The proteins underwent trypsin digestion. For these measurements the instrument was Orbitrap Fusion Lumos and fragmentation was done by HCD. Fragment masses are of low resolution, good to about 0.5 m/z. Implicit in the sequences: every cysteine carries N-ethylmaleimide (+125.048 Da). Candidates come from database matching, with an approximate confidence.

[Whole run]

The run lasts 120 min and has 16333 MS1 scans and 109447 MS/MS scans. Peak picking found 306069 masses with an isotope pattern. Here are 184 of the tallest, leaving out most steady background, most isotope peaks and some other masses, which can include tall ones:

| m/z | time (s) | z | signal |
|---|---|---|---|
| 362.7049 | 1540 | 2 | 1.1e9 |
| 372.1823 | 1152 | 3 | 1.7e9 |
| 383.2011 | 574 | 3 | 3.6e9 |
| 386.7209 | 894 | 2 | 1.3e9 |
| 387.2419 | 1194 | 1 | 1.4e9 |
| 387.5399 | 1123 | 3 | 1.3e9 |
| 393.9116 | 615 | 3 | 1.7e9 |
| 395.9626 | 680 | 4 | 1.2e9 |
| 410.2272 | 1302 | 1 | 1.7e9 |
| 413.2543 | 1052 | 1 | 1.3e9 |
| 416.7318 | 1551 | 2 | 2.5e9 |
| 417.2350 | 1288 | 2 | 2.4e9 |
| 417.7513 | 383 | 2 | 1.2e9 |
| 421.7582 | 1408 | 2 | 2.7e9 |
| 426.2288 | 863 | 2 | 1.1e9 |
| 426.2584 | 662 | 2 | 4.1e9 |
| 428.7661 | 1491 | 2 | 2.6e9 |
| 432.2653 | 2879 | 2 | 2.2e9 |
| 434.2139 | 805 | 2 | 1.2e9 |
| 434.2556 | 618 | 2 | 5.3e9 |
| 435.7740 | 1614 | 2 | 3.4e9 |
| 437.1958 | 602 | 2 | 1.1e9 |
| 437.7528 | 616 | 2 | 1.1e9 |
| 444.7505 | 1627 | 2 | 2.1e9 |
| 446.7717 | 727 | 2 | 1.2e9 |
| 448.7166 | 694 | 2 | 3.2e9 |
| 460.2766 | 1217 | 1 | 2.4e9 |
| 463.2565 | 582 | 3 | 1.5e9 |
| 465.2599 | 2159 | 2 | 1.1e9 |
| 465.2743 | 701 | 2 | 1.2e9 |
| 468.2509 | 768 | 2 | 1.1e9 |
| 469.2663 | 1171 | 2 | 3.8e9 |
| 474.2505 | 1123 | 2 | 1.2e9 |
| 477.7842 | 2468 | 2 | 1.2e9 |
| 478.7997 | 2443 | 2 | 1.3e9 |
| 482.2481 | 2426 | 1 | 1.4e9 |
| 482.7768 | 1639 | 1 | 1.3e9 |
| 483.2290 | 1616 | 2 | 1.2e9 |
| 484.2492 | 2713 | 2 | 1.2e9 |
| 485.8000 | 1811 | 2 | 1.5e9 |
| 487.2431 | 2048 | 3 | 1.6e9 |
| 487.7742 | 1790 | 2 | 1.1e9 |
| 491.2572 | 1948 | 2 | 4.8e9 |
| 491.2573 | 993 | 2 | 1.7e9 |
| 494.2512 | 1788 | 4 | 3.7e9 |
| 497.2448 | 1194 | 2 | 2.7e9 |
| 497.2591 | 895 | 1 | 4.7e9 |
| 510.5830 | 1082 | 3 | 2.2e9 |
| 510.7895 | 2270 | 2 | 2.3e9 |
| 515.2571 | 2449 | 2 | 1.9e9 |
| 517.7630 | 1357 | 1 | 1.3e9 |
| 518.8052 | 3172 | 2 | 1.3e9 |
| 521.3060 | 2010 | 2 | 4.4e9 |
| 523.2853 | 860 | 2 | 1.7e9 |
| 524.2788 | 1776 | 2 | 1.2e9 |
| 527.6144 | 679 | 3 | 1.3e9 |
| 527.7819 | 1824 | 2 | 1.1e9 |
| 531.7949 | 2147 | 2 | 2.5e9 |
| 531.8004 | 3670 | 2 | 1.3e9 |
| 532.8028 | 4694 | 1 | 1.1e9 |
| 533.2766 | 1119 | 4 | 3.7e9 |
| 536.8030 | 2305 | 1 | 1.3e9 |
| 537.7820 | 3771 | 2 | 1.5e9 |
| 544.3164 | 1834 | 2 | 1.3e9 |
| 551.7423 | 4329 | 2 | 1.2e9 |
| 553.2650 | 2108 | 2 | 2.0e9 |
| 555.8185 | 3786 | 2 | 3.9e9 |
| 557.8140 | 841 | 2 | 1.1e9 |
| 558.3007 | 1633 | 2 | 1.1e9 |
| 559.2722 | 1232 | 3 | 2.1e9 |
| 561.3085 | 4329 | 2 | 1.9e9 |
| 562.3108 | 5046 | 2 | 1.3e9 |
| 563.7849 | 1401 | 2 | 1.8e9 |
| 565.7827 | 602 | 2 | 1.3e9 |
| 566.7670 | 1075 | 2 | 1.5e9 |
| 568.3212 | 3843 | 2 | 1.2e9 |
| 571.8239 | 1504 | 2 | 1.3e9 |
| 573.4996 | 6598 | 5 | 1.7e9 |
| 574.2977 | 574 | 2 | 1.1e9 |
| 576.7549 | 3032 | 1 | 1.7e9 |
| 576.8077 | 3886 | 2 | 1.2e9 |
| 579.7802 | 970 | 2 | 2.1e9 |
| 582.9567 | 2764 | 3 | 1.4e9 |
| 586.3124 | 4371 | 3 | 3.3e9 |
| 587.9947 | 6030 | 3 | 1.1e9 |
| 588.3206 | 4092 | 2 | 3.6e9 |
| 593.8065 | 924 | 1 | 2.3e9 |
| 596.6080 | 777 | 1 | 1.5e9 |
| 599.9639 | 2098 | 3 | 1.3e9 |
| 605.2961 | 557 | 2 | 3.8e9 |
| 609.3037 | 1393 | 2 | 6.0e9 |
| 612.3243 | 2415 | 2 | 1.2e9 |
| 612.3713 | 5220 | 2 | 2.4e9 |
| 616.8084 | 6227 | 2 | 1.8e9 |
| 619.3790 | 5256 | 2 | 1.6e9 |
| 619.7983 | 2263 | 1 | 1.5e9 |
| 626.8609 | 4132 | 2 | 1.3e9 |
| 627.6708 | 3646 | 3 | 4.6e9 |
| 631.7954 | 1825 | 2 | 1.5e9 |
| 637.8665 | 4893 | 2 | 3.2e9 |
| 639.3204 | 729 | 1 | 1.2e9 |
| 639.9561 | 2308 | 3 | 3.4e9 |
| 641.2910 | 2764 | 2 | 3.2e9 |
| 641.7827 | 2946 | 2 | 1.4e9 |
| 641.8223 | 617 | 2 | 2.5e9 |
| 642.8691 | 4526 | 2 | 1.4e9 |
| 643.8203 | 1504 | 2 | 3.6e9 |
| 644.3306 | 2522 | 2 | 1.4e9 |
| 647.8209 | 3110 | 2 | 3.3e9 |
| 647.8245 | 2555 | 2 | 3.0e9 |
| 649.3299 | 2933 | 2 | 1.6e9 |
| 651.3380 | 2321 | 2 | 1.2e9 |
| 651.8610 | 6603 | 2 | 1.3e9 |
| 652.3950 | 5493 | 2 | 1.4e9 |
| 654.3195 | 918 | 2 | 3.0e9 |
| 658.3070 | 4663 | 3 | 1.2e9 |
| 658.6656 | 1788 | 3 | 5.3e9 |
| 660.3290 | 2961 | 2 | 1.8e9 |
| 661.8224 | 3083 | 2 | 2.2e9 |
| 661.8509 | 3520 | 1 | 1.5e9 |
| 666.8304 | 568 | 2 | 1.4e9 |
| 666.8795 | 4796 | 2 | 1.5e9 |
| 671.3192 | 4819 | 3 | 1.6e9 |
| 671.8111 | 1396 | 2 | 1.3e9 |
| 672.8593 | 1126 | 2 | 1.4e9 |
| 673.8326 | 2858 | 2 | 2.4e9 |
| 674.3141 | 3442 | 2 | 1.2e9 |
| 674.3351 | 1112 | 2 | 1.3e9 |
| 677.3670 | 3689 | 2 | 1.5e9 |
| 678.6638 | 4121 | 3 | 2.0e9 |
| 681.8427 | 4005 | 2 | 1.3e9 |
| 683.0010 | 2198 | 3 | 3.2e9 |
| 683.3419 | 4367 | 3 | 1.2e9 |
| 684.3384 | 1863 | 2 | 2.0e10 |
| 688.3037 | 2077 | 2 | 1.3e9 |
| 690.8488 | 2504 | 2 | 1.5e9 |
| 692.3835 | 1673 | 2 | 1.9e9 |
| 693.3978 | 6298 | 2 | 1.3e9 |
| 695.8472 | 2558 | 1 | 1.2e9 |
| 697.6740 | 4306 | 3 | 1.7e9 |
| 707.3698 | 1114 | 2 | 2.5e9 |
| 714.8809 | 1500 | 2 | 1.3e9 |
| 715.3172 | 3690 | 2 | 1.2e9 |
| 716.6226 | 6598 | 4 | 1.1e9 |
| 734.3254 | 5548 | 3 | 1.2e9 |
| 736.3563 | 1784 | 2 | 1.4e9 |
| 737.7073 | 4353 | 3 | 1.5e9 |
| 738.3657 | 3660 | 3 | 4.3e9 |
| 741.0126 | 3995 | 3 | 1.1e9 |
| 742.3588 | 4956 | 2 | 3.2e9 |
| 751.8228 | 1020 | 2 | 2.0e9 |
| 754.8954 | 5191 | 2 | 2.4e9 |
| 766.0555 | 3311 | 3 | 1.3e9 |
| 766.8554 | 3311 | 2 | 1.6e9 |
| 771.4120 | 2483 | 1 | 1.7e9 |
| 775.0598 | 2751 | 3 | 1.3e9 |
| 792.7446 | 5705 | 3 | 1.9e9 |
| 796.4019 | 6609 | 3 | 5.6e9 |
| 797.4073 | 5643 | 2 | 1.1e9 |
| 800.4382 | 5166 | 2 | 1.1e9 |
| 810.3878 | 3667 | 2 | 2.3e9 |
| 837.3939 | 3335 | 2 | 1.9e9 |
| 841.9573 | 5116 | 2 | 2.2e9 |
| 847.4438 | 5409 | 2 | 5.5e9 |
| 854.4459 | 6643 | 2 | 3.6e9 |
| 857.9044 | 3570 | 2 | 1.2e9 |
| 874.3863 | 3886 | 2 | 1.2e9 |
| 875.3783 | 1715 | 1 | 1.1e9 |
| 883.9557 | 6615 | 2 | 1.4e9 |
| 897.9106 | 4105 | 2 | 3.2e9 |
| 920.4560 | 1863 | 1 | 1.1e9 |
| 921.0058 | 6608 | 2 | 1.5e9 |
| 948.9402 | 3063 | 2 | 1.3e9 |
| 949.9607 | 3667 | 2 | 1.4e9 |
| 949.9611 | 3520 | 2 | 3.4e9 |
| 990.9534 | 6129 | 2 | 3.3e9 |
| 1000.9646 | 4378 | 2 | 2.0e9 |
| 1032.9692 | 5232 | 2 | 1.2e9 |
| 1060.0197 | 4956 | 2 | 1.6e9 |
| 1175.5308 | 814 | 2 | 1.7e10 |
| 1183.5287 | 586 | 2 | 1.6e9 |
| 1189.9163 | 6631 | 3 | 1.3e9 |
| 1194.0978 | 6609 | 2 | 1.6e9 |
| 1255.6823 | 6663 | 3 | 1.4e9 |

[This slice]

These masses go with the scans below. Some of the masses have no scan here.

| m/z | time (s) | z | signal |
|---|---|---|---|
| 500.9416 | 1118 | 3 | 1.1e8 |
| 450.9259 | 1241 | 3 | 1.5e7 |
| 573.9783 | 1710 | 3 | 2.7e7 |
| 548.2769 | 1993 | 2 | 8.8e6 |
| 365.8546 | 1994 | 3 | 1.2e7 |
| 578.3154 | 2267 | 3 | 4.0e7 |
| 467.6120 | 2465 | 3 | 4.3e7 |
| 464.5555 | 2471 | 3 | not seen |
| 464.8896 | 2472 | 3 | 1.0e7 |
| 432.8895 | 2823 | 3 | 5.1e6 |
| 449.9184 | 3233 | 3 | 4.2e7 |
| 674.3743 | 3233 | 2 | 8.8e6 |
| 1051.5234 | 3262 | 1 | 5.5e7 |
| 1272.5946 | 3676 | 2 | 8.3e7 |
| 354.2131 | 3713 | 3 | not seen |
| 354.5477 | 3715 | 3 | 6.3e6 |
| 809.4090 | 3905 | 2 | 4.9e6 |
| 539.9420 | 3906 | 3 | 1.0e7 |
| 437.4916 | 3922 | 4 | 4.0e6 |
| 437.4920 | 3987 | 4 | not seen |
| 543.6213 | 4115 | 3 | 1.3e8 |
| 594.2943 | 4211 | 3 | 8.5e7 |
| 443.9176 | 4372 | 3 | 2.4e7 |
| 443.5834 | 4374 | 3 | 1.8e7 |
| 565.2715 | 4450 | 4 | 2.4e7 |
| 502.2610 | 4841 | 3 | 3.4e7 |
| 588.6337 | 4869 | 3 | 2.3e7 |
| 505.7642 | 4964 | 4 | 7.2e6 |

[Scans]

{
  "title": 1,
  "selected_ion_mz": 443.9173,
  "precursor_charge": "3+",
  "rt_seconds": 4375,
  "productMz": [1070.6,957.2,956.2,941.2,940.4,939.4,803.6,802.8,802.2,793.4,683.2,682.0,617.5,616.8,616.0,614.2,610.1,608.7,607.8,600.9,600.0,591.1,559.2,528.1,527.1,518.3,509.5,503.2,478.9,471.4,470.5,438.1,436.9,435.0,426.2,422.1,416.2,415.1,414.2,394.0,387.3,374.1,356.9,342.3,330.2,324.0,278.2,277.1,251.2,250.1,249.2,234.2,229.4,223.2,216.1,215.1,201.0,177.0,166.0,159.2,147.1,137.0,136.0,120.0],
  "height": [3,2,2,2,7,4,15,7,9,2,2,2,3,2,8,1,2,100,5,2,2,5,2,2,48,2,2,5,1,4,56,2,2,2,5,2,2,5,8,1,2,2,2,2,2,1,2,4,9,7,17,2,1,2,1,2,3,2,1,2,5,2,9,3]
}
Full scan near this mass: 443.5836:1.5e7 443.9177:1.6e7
Leading candidate: IYLHWLENIK at M+1 (99%)
Ions assigned:
y1+ 147.1
y3+ 374.1
y4+ 503.2
y6+ 802.2
y7+ 939.4
y7++ 470.5
y9++ 608.7
b2+ 277.1
a2+ 249.2
b4+ or y8++ 527.1
immonium Y 136.0

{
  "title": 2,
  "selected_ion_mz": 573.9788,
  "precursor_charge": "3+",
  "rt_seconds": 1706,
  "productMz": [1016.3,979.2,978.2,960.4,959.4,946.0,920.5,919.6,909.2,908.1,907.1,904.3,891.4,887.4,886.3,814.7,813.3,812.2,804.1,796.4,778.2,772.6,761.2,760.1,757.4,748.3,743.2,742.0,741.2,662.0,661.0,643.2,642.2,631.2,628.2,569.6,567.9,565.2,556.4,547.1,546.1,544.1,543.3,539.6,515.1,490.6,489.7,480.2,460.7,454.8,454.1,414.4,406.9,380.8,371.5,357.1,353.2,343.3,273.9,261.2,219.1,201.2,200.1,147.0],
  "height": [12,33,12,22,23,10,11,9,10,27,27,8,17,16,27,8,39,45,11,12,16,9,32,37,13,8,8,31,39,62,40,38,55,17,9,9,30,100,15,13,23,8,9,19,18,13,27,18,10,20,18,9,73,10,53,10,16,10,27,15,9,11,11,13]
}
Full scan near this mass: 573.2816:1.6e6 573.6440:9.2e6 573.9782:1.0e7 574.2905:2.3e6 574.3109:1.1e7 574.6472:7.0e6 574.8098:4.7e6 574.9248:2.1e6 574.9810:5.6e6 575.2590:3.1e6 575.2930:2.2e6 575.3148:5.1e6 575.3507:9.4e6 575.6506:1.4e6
Leading candidate: RTTPSVVAFVDGGERK at M+1 (99%)
Ions assigned:
y1+ 147.0
y5+ 546.1
y6+ 661.0
y7+ 760.1
y8+ 907.1
y9+ 978.2
y9++ 489.7
y10++ 539.6
b6+ 642.2
b7+ 741.2
b7++ 371.5
b8+ 812.2
b8++ 406.9
b9+ 959.4
b9++ 480.2
y8++ or y13+++ 454.1

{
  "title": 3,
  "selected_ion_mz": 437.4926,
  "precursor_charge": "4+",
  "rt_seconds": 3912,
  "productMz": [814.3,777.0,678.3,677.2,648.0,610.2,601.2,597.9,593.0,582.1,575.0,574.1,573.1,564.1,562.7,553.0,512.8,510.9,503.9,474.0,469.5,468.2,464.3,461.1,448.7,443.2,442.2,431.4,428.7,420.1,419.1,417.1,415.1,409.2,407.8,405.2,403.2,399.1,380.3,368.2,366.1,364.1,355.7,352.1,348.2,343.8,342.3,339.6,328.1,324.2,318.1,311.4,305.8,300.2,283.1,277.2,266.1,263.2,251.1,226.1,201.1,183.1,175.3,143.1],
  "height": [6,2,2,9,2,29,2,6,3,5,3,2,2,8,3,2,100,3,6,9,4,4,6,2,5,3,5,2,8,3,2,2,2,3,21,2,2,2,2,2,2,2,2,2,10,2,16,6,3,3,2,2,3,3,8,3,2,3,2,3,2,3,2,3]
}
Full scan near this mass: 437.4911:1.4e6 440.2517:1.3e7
Leading candidate: VCPQGIPLHLFNRK (99%)
Ions assigned:
y3+ 417.1
y4+ 564.1
y5+ 677.2
y6+ 814.3
y6++ 407.8
y7++ 464.3
y8++ 512.8
y8+++ 342.3
y10++ 597.9
y12+++ 474.0
b2+ 328.1
b4+ 553.0
b5+ 610.2
y5+ isotope 678.3

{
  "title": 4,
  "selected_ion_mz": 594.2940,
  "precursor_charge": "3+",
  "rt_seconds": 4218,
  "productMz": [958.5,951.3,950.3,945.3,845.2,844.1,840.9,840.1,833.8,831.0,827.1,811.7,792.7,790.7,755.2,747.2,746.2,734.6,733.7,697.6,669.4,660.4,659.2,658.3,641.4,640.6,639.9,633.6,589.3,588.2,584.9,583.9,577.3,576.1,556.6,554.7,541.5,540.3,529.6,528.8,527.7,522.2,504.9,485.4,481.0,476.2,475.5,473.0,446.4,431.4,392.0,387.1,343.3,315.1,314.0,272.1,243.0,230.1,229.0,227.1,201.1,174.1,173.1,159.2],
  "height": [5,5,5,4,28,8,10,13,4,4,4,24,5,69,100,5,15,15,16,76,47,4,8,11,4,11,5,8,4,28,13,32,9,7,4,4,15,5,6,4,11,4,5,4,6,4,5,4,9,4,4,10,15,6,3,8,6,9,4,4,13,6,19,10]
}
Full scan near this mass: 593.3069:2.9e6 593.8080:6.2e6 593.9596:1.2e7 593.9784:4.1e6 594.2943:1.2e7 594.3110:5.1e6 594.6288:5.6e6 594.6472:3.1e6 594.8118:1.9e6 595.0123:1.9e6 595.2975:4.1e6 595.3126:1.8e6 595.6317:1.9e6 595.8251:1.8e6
Leading candidate: TGLDGGLSEGFYHSLAR at M+1 (99%)
Ions assigned:
y9++ 540.3
y10++ 583.9
y11++ 640.6
y13++ 697.6
y14++ 755.2
y15++ 811.7
y15+++ 541.5
y16++ 840.1
b2+ 159.2
b3+ 272.1
b4+ 387.1
y4+ or y12+++ 446.4
y6+ or y14-H2O++ 746.2
p-H2O+++ 588.2

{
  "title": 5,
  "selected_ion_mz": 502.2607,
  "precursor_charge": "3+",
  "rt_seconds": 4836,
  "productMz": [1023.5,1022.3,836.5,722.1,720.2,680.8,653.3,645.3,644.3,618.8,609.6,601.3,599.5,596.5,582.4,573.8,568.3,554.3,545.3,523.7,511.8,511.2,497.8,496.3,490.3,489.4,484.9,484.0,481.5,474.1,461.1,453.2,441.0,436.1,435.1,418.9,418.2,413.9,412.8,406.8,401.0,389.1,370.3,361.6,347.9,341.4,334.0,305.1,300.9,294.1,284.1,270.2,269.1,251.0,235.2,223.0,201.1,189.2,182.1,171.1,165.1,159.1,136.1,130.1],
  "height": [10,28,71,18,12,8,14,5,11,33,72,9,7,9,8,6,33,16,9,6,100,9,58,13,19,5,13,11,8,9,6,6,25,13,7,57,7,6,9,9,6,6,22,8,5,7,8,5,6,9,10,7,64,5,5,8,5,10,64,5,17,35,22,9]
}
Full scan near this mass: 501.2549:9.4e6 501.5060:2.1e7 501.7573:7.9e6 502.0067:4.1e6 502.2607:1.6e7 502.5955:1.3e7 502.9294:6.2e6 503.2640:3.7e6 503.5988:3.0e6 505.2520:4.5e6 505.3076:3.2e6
Leading candidate: RHFPAINWLTSY (99%)
Ions assigned:
y1+ 182.1
y2+ 269.1
y3+ 370.3
b2+ 294.1
b5++ 305.1
b6++ 361.6
b7+ 836.5
b7++ 418.9
b8+ 1022.3
b8++ 511.8
b9++ 568.3
b10++ 618.8
y2-H2O+ 251.0
p-H2O+++ 496.3
immonium Y 136.1
immonium W 159.1
b8+ isotope 1023.5

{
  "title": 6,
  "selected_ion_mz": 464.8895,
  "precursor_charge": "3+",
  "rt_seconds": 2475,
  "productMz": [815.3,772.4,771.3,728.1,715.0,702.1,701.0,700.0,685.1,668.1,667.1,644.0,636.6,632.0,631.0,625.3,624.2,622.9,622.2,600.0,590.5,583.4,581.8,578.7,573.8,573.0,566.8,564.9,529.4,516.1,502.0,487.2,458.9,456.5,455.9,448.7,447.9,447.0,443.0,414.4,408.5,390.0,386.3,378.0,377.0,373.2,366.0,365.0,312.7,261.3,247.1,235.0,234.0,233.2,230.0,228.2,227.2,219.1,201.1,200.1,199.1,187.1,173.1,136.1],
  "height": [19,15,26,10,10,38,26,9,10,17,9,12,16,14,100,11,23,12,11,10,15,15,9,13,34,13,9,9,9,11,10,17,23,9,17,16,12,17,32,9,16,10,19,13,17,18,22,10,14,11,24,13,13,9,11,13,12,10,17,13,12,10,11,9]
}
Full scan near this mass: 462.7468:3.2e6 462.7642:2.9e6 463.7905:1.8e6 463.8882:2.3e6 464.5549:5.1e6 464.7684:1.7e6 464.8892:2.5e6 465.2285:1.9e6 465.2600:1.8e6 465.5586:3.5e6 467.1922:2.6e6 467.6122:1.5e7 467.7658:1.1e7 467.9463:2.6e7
Leading candidate: MDNFIFHNPTR at M+1 (99%)
Ions assigned:
y3+ 373.2
y4+ 487.2
y5+ 624.2
y5++ 312.7
y6+ 771.3
y6++ 386.3
y7++ 443.0
y8++ 516.1
y9++ 573.8
y10++ 631.0
b2+ 247.1
a2+ 219.1
y5+ isotope 625.3
y6+ isotope 772.4

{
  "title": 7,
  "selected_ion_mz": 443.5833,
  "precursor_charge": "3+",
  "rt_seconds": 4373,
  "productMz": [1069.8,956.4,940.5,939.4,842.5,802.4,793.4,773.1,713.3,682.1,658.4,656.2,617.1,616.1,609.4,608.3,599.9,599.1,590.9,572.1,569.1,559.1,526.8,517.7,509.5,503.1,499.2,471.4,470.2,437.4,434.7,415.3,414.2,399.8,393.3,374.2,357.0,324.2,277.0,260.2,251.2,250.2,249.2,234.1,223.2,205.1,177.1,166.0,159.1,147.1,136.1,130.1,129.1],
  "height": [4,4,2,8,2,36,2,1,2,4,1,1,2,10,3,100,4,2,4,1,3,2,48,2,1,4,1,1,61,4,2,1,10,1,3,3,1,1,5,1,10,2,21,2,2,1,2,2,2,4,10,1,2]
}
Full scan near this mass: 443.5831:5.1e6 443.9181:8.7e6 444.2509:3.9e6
Leading candidate: IYLHWLENIK (99%)
Ions assigned:
y1+ 147.1
y3+ 374.2
y4+ 503.1
y5+ 616.1
y6+ 802.4
y7+ 939.4
y7++ 470.2
y8++ 526.8
y9++ 608.3
b2+ 277.0
b5+ 713.3
b6++ 414.2
a2+ 249.2
immonium Y 136.1
y5+ isotope 617.1
y7+ isotope 940.5

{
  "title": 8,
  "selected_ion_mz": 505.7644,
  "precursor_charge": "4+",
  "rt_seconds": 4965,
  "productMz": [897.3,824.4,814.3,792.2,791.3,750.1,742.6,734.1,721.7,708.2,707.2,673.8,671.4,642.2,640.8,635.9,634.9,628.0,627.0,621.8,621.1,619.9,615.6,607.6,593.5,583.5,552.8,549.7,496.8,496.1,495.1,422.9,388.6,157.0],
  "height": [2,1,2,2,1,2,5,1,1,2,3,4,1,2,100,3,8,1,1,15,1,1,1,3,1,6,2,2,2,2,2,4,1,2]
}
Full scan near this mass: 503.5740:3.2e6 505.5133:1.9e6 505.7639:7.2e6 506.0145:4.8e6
Leading candidate: VGDTYHLELFHGATIAFK at M+1 (99%)
Ions assigned:
y7+ 707.2
y8++ 422.9
y12++ 673.8
y13++ 742.6
y14+++ 549.7
y15+++ 583.5
y16+++ 621.8
y17+++ 640.8

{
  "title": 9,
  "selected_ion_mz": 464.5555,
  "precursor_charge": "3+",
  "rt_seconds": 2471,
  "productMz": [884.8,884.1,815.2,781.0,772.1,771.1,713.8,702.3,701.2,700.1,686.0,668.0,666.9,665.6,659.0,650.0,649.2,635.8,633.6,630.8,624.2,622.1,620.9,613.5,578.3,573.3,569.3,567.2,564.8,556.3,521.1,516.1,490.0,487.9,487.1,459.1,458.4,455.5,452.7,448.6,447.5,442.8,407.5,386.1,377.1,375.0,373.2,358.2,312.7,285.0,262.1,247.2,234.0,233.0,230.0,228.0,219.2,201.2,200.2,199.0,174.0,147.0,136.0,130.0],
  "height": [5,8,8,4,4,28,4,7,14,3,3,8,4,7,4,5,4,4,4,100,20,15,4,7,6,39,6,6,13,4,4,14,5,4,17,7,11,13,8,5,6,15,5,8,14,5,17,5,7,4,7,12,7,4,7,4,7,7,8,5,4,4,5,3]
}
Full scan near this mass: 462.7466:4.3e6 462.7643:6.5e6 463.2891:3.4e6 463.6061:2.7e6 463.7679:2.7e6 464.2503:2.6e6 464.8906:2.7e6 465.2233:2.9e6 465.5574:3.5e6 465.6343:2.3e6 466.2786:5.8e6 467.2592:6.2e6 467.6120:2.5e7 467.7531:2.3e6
Leading candidate: MDNFIFHNPTR (99%)
Ions assigned:
y3+ 373.2
y4+ 487.1
y5+ 624.2
y5++ 312.7
y6+ 771.1
y6++ 386.1
y7++ 442.8
y8++ 516.1
y9++ 573.3
y10++ 630.8
b2+ 247.2
b4-H2O+ 490.0
y10-NH3++ or y10-H2O++ 622.1
p-H2O+++ 458.4
y4+ isotope 487.9
y6+ isotope 772.1

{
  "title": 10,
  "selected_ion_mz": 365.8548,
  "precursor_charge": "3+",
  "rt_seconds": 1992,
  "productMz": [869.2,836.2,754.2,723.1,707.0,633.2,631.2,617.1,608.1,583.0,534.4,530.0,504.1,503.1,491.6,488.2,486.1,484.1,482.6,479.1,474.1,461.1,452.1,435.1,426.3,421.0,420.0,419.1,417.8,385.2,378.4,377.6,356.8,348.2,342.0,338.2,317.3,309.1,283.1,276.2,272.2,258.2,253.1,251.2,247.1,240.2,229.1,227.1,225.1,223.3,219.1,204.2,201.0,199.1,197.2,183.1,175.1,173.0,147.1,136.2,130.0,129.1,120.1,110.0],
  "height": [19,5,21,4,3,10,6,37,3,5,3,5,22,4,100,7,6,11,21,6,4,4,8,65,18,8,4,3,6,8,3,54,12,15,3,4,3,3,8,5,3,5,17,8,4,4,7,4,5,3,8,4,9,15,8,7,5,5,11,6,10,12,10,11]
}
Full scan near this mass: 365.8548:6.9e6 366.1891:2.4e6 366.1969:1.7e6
Leading candidate: LLDHLCEK (99%)
Ions assigned:
y1+ 147.1
y2+ 276.2
y3+ 504.1
y4+ 617.1
y4++ 309.1
y5+ 754.2
y5++ 377.6
y6+ 869.2
y6++ 435.1
y7++ 491.6
b2+ 227.1
b3+ 342.0
b4+ 479.1
b4++ 240.2
y1-H2O+ 129.1
y3-H2O+ 486.1
y6-H2O++ 426.3
y7-H2O++ 482.6
a2+ 199.1
immonium H 110.0

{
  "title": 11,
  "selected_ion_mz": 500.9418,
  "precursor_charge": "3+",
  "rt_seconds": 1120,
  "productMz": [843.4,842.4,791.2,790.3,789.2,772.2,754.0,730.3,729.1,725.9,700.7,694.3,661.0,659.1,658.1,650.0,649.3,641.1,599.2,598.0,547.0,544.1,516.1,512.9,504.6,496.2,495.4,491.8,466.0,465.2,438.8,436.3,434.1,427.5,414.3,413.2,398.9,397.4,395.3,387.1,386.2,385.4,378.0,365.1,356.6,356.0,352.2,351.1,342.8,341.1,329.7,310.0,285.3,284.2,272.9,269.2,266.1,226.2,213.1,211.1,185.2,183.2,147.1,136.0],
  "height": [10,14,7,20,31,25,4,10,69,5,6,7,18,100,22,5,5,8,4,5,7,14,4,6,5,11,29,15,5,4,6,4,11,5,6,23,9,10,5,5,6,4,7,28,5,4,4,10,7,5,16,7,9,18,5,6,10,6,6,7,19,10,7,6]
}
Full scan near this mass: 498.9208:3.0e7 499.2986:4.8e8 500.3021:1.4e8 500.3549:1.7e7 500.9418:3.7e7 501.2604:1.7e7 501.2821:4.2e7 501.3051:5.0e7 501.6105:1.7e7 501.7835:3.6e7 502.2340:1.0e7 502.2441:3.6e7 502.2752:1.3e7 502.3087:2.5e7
Leading candidate: RQQMNALYVIHK (99%)
Ions assigned:
y1+ 147.1
y2+ 284.2
y3+ 397.4
y5+ 659.1
y6+ 772.2
b3+ 413.2
b4+ 544.1
b5+ 658.1
b5++ 329.7
b6+ 729.1
b6++ 365.1
b7+ 842.4
y2-H2O+ 266.1
immonium Y 136.0
b3+ isotope 414.3
b6+ isotope 730.3

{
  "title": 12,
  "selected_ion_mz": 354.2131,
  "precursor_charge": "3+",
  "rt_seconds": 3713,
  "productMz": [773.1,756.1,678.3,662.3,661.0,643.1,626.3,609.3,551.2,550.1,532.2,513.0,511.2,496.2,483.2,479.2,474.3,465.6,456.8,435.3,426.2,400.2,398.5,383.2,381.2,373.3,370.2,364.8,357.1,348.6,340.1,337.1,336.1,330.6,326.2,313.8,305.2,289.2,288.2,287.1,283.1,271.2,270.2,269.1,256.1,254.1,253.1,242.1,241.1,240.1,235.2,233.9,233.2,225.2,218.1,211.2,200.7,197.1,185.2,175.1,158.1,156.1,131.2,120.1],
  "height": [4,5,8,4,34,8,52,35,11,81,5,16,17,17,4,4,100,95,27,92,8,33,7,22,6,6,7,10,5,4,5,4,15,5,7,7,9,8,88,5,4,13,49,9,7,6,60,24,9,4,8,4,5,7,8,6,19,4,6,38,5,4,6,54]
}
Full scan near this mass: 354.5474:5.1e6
Leading candidate: IRLQDFLR (99%)
Ions assigned:
y1+ 175.1
y2+ 288.2
y3+ 435.3
y3++ 218.1
y4+ 550.1
y5+ 678.3
y7++ 474.3
b2+ 270.2
b3+ 383.2
b4+ 511.2
b4++ 256.1
b5+ 626.3
b5++ 313.8
b2-NH3+ 253.1
a2+ 242.1
immonium F 120.1
y4+ isotope 551.2

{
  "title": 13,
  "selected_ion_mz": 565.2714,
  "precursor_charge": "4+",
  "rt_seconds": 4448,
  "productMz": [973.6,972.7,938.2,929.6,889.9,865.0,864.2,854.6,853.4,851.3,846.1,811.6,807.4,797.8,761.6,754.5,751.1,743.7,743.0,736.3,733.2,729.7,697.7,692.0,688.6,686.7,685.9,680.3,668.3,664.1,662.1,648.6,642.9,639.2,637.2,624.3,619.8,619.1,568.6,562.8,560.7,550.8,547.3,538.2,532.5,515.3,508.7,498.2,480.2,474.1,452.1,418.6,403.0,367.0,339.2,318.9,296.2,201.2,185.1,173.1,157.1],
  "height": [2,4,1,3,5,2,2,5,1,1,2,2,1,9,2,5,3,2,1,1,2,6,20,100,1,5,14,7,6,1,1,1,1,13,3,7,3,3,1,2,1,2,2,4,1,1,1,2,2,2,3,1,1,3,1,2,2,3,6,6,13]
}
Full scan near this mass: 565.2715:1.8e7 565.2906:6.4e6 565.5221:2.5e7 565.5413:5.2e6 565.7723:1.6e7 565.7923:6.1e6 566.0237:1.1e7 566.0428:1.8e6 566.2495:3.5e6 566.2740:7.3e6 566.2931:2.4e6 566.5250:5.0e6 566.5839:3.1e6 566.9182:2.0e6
Leading candidate: AIASHALSIFGDHSDVYACR (99%)
Ions assigned:
y3+ 474.1
y4+ 637.2
y8++ 538.2
y10++ 624.3
y11++ 697.7
y12++ 754.5
y13++ 797.8
y14++ 854.6
y15++ 889.9
y16+++ 639.2
y17+++ 668.3
y18+++ 692.0
b2+ 185.1
y18-H2O+++ 685.9
a2+ or y1-H2O+ 157.1

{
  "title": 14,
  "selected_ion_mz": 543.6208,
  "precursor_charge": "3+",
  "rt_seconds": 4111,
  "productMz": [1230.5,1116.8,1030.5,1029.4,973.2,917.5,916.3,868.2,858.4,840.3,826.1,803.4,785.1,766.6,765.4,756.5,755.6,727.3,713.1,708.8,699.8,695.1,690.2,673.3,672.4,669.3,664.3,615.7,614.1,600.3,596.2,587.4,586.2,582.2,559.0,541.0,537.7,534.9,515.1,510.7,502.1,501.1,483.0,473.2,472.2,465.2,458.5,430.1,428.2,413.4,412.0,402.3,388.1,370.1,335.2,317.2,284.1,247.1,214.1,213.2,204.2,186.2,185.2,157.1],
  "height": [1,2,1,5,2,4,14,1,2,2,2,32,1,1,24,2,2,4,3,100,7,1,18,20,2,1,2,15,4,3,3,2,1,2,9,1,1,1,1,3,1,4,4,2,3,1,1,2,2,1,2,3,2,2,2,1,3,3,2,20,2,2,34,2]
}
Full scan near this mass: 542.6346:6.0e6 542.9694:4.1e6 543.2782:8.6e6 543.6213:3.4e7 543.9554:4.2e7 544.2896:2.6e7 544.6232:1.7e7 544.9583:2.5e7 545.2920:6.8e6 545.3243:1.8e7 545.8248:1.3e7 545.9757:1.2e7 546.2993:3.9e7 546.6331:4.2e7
Leading candidate: VLADGGSLIIMSHMGK (99%)
Ions assigned:
y2+ 204.2
y3+ 335.2
y4+ 472.2
y6+ 690.2
y7+ 803.4
y7++ 402.3
y8+ 916.3
y9+ 1029.4
y12++ 615.7
y14++ 708.8
y15++ 765.4
y15+++ 510.7
b2+ 213.2
b3+ 284.1
b7+ 600.3
y14-H2O++ 699.8
a2+ 185.2
y5+ or y10++ 559.0
y13++ or y6-NH3+ 673.3
y9+ isotope 1030.5

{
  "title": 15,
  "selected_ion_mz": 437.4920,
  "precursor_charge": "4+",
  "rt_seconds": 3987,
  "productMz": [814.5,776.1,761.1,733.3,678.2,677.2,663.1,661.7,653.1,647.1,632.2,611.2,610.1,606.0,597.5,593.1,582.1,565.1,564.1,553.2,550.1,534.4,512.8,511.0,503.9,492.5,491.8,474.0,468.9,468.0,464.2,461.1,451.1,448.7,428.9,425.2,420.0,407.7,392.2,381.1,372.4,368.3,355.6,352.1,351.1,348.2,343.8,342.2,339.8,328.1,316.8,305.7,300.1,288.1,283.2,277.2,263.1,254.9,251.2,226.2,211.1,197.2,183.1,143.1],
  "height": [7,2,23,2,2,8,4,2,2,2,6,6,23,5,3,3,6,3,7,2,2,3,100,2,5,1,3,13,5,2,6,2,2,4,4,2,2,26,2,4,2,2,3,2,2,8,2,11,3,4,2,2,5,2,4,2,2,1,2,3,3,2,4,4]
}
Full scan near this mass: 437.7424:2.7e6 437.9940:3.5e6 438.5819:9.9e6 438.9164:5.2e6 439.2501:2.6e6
The same precursor as scan 3. Shared peaks include that scan's y4+, y5+, y6+, y6++, y7++, y8++, y8+++ and y12+++.
Leading candidate: VCPQGIPLHLFNRK (99%)
Ions assigned:
y4+ 564.1
y5+ 677.2
y6+ 814.5
y6++ 407.7
y7++ 464.2
y8++ 512.8
y8+++ 342.2
y12+++ 474.0
b2+ 328.1
b5+ 610.1
b5-NH3+ 593.1
y4+ isotope 565.1
b5+ isotope 611.2
y5+ isotope 678.2

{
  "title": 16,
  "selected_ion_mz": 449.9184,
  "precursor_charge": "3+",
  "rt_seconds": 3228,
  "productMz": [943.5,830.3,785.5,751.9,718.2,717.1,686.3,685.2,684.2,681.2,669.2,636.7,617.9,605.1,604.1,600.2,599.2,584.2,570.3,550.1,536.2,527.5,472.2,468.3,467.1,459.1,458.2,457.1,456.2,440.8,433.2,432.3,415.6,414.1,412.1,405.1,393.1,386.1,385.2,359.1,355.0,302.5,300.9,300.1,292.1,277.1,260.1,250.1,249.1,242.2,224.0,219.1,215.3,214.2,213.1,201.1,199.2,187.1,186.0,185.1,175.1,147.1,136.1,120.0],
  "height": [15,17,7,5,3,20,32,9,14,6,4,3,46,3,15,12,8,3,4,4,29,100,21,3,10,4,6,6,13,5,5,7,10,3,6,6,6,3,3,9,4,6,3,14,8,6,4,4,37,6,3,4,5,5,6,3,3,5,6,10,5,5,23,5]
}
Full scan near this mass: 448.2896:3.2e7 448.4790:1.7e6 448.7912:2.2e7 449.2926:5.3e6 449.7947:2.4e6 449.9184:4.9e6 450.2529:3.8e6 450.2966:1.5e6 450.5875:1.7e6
Leading candidate: LYQLILHYER (99%)
Ions assigned:
y1+ 175.1
y3+ 467.1
y4+ 604.1
y4++ 302.5
y5+ 717.1
y5++ 359.1
y6+ 830.3
y6++ 415.6
y7+ 943.5
y7++ 472.2
y8++ 536.2
y9++ 617.9
b2+ 277.1
b3+ 405.1
a2+ 249.1
immonium Y 136.1
y4+ isotope 605.1
y5+ isotope 718.2

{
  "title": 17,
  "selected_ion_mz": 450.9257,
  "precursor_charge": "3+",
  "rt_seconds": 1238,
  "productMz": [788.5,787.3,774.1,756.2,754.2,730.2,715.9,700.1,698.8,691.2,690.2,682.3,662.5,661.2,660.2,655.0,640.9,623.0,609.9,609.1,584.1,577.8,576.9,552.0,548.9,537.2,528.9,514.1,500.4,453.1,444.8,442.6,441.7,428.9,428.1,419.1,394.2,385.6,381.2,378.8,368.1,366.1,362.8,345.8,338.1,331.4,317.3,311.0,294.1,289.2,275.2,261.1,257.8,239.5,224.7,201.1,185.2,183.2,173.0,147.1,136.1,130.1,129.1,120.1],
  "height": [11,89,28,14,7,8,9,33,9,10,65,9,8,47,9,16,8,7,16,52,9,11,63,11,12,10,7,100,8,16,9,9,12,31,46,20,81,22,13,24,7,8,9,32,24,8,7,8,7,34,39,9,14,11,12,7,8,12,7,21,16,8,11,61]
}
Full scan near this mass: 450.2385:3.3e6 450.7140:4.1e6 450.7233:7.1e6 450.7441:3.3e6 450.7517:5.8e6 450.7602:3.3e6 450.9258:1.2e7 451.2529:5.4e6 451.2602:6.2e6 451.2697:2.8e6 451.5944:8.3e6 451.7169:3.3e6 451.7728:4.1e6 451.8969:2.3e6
Leading candidate: RHSPVLFPNVGK (99%)
Ions assigned:
y1+ 147.1
y5+ 514.1
y6+ 661.2
y6++ 331.4
y7+ 774.1
b2+ 294.1
b3+ 381.2
b4++ 239.5
b5++ 289.2
b6+ 690.2
b6++ 345.8
b7++ 419.1
p-H2O+++ 444.8
immonium F 120.1
b6+ isotope 691.2

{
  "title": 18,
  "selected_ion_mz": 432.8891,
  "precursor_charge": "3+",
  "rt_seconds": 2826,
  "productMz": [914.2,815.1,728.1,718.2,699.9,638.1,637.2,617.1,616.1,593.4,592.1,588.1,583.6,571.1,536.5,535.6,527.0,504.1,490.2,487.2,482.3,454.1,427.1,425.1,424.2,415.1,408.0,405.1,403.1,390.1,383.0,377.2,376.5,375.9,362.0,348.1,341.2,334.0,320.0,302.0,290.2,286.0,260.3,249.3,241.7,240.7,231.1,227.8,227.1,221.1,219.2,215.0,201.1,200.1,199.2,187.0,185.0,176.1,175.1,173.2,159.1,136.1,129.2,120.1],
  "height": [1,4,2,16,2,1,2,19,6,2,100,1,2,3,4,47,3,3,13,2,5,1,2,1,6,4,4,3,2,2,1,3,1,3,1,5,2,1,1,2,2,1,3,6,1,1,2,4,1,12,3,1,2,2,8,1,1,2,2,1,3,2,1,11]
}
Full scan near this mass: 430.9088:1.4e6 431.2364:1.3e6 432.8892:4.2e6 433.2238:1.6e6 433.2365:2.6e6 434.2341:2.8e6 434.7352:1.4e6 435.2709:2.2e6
Leading candidate: IIRVPCSCR (98%)
Ions assigned:
y3+ 490.2
y4+ 718.2
y5+ 815.1
y5++ 408.0
y7++ 535.6
y8++ 592.1
b4+ 482.3
a2+ 199.2

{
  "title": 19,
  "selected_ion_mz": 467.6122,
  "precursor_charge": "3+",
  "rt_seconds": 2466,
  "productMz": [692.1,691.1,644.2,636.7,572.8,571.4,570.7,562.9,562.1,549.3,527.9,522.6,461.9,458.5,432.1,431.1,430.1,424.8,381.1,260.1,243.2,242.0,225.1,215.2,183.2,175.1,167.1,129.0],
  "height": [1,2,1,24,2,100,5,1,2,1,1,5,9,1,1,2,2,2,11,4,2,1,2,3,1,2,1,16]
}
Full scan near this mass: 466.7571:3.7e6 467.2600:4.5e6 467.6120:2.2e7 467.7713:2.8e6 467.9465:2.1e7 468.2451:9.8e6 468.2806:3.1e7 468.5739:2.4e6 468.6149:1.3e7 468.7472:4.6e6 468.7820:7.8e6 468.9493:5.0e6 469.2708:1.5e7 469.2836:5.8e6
Leading candidate: KMPIGVMVTLRR (90%)
Ions assigned:
y1+ 175.1
y9++ 522.6
y10++ 571.4
y11++ 636.7
b2+ 260.1
p-H2O+++ 461.9

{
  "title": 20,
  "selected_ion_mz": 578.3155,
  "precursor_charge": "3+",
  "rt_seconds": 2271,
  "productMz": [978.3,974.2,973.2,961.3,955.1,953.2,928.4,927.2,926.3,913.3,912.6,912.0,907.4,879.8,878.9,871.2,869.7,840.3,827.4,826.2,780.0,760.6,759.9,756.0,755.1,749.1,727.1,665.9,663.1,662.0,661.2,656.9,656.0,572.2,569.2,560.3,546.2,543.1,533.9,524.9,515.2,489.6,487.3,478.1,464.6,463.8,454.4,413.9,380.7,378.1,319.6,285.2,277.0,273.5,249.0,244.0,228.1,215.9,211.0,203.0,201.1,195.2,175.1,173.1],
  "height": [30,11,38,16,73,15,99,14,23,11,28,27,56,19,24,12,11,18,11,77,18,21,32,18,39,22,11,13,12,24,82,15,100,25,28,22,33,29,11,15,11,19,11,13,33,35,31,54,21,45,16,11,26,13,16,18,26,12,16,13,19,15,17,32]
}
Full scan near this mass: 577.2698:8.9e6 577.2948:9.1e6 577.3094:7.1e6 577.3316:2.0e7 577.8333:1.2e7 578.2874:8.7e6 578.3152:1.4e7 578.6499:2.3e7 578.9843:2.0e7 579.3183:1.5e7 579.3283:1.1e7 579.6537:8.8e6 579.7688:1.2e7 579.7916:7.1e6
Leading candidate: RTTPSIVAFVDGGERK (99%)
Ions assigned:
y5+ 546.2
y5++ 273.5
y6+ 661.2
y7+ 759.9
y7++ 380.7
y8+ 907.4
y8++ 454.4
y9+ 978.3
y9++ 489.6
b5+ 543.1
b6+ 656.0
b7+ 755.1
b7++ 378.1
b8+ 826.2
b8++ 413.9
b9+ 973.2
b9++ 487.3
p-H2O+++ 572.2
b6+ isotope 656.9
b7+ isotope 756.0
b8+ isotope 827.4
b9+ isotope 974.2

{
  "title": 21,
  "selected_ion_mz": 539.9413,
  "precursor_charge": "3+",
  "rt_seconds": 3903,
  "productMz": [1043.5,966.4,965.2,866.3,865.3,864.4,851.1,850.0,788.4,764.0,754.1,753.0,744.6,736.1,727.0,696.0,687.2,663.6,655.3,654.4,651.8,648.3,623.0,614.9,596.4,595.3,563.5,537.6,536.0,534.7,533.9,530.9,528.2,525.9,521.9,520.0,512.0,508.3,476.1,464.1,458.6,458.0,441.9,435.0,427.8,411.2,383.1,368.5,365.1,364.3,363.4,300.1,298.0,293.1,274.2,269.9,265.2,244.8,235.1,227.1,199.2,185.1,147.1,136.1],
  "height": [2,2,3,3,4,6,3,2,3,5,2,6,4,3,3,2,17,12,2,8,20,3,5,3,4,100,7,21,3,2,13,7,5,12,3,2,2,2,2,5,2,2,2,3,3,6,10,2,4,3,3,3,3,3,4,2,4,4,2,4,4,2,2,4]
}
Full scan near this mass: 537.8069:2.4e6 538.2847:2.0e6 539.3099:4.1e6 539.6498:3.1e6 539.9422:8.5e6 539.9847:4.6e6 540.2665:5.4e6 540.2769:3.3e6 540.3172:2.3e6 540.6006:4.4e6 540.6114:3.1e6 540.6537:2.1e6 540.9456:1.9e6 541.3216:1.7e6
Leading candidate: EDAIDFAELRPVDK (99%)
Ions assigned:
y1+ 147.1
y9++ 537.6
y10++ 595.3
y11++ 651.8
y12++ 687.2
b2-H2O+ 227.1
b4-H2O+ 411.2
p-H2O+++ 533.9

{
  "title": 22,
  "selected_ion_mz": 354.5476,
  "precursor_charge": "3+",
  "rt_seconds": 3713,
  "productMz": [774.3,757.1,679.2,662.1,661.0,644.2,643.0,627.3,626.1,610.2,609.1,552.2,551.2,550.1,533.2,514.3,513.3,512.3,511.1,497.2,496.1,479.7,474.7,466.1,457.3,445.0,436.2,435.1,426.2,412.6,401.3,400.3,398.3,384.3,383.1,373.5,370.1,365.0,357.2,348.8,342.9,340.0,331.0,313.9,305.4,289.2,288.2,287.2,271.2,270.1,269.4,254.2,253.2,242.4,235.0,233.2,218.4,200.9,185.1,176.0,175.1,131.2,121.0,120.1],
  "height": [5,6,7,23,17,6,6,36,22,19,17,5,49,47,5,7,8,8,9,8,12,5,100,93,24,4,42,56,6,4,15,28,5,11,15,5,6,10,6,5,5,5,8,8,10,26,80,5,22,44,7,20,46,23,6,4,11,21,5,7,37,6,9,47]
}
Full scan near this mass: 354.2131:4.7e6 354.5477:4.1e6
Leading candidate: IRLQDFLR at M+1 (99%)
Ions assigned:
y1+ 175.1
y2+ 288.2
y3+ 435.1
y4+ 550.1
y7++ 474.7
b2+ 270.1
b3+ 383.1
b4+ 511.1
b5+ 626.1
immonium F 120.1

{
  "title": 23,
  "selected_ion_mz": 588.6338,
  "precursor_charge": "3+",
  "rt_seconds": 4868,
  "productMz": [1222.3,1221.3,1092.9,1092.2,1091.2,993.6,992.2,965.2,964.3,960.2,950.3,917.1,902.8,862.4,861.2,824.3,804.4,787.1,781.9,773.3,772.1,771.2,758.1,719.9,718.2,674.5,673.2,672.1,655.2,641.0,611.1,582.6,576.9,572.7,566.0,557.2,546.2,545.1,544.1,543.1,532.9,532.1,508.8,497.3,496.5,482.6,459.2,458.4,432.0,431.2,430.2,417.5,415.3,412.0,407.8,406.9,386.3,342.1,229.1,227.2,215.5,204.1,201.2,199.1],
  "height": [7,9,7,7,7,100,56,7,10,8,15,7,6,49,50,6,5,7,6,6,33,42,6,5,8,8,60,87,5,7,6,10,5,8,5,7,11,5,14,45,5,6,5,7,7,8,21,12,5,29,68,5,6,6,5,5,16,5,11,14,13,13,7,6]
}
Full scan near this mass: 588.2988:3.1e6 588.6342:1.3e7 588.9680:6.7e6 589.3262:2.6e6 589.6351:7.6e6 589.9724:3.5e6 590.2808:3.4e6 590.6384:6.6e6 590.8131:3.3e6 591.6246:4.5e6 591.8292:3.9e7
Leading candidate: GLVHFSYGMVELPEGK at M+1 (99%)
Ions assigned:
y4+ 430.2
y4++ 215.5
y5+ 543.1
y6+ 672.1
y7+ 771.2
y7++ 386.3
b4+ 406.9
b6+ 641.0
b7+ 804.4
b8+ 861.2
b9+ 992.2
b9++ 496.5
b10+ 1091.2
b10++ 546.2
y4-H2O+ 412.0
y6-NH3+ 655.2
y2+ or b4++ 204.1
y5+ isotope 544.1

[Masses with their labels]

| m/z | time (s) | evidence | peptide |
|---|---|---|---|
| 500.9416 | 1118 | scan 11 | RQQMNALYVIHK |
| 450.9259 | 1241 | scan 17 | RHSPVLFPNVGK |
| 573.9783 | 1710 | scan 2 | RTTPSVVAFVDGGERK at M+1 |
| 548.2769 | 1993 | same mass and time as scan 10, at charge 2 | LLDHLCEK |
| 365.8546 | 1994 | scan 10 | LLDHLCEK |
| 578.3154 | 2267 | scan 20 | RTTPSIVAFVDGGERK |
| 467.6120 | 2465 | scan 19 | KMPIGVMVTLRR |
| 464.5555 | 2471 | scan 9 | MDNFIFHNPTR |
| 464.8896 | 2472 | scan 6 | MDNFIFHNPTR at M+1 |
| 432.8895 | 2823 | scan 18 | IIRVPCSCR |
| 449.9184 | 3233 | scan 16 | LYQLILHYER |
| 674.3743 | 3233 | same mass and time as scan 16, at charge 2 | LYQLILHYER |
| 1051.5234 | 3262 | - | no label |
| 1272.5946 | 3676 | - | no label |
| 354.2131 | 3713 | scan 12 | IRLQDFLR |
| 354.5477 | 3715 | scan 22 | IRLQDFLR at M+1 |
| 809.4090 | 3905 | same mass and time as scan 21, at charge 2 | EDAIDFAELRPVDK |
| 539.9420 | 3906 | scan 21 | EDAIDFAELRPVDK |
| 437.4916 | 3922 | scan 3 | VCPQGIPLHLFNRK |
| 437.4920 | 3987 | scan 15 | VCPQGIPLHLFNRK |
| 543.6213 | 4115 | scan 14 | VLADGGSLIIMSHMGK |
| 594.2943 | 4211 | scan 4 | TGLDGGLSEGFYHSLAR at M+1 |
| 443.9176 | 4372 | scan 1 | IYLHWLENIK at M+1 |
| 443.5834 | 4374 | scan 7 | IYLHWLENIK |
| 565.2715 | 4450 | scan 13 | AIASHALSIFGDHSDVYACR |
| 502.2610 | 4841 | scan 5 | RHFPAINWLTSY |
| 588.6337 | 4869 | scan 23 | GLVHFSYGMVELPEGK at M+1 |
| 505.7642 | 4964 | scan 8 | VGDTYHLELFHGATIAFK at M+1 |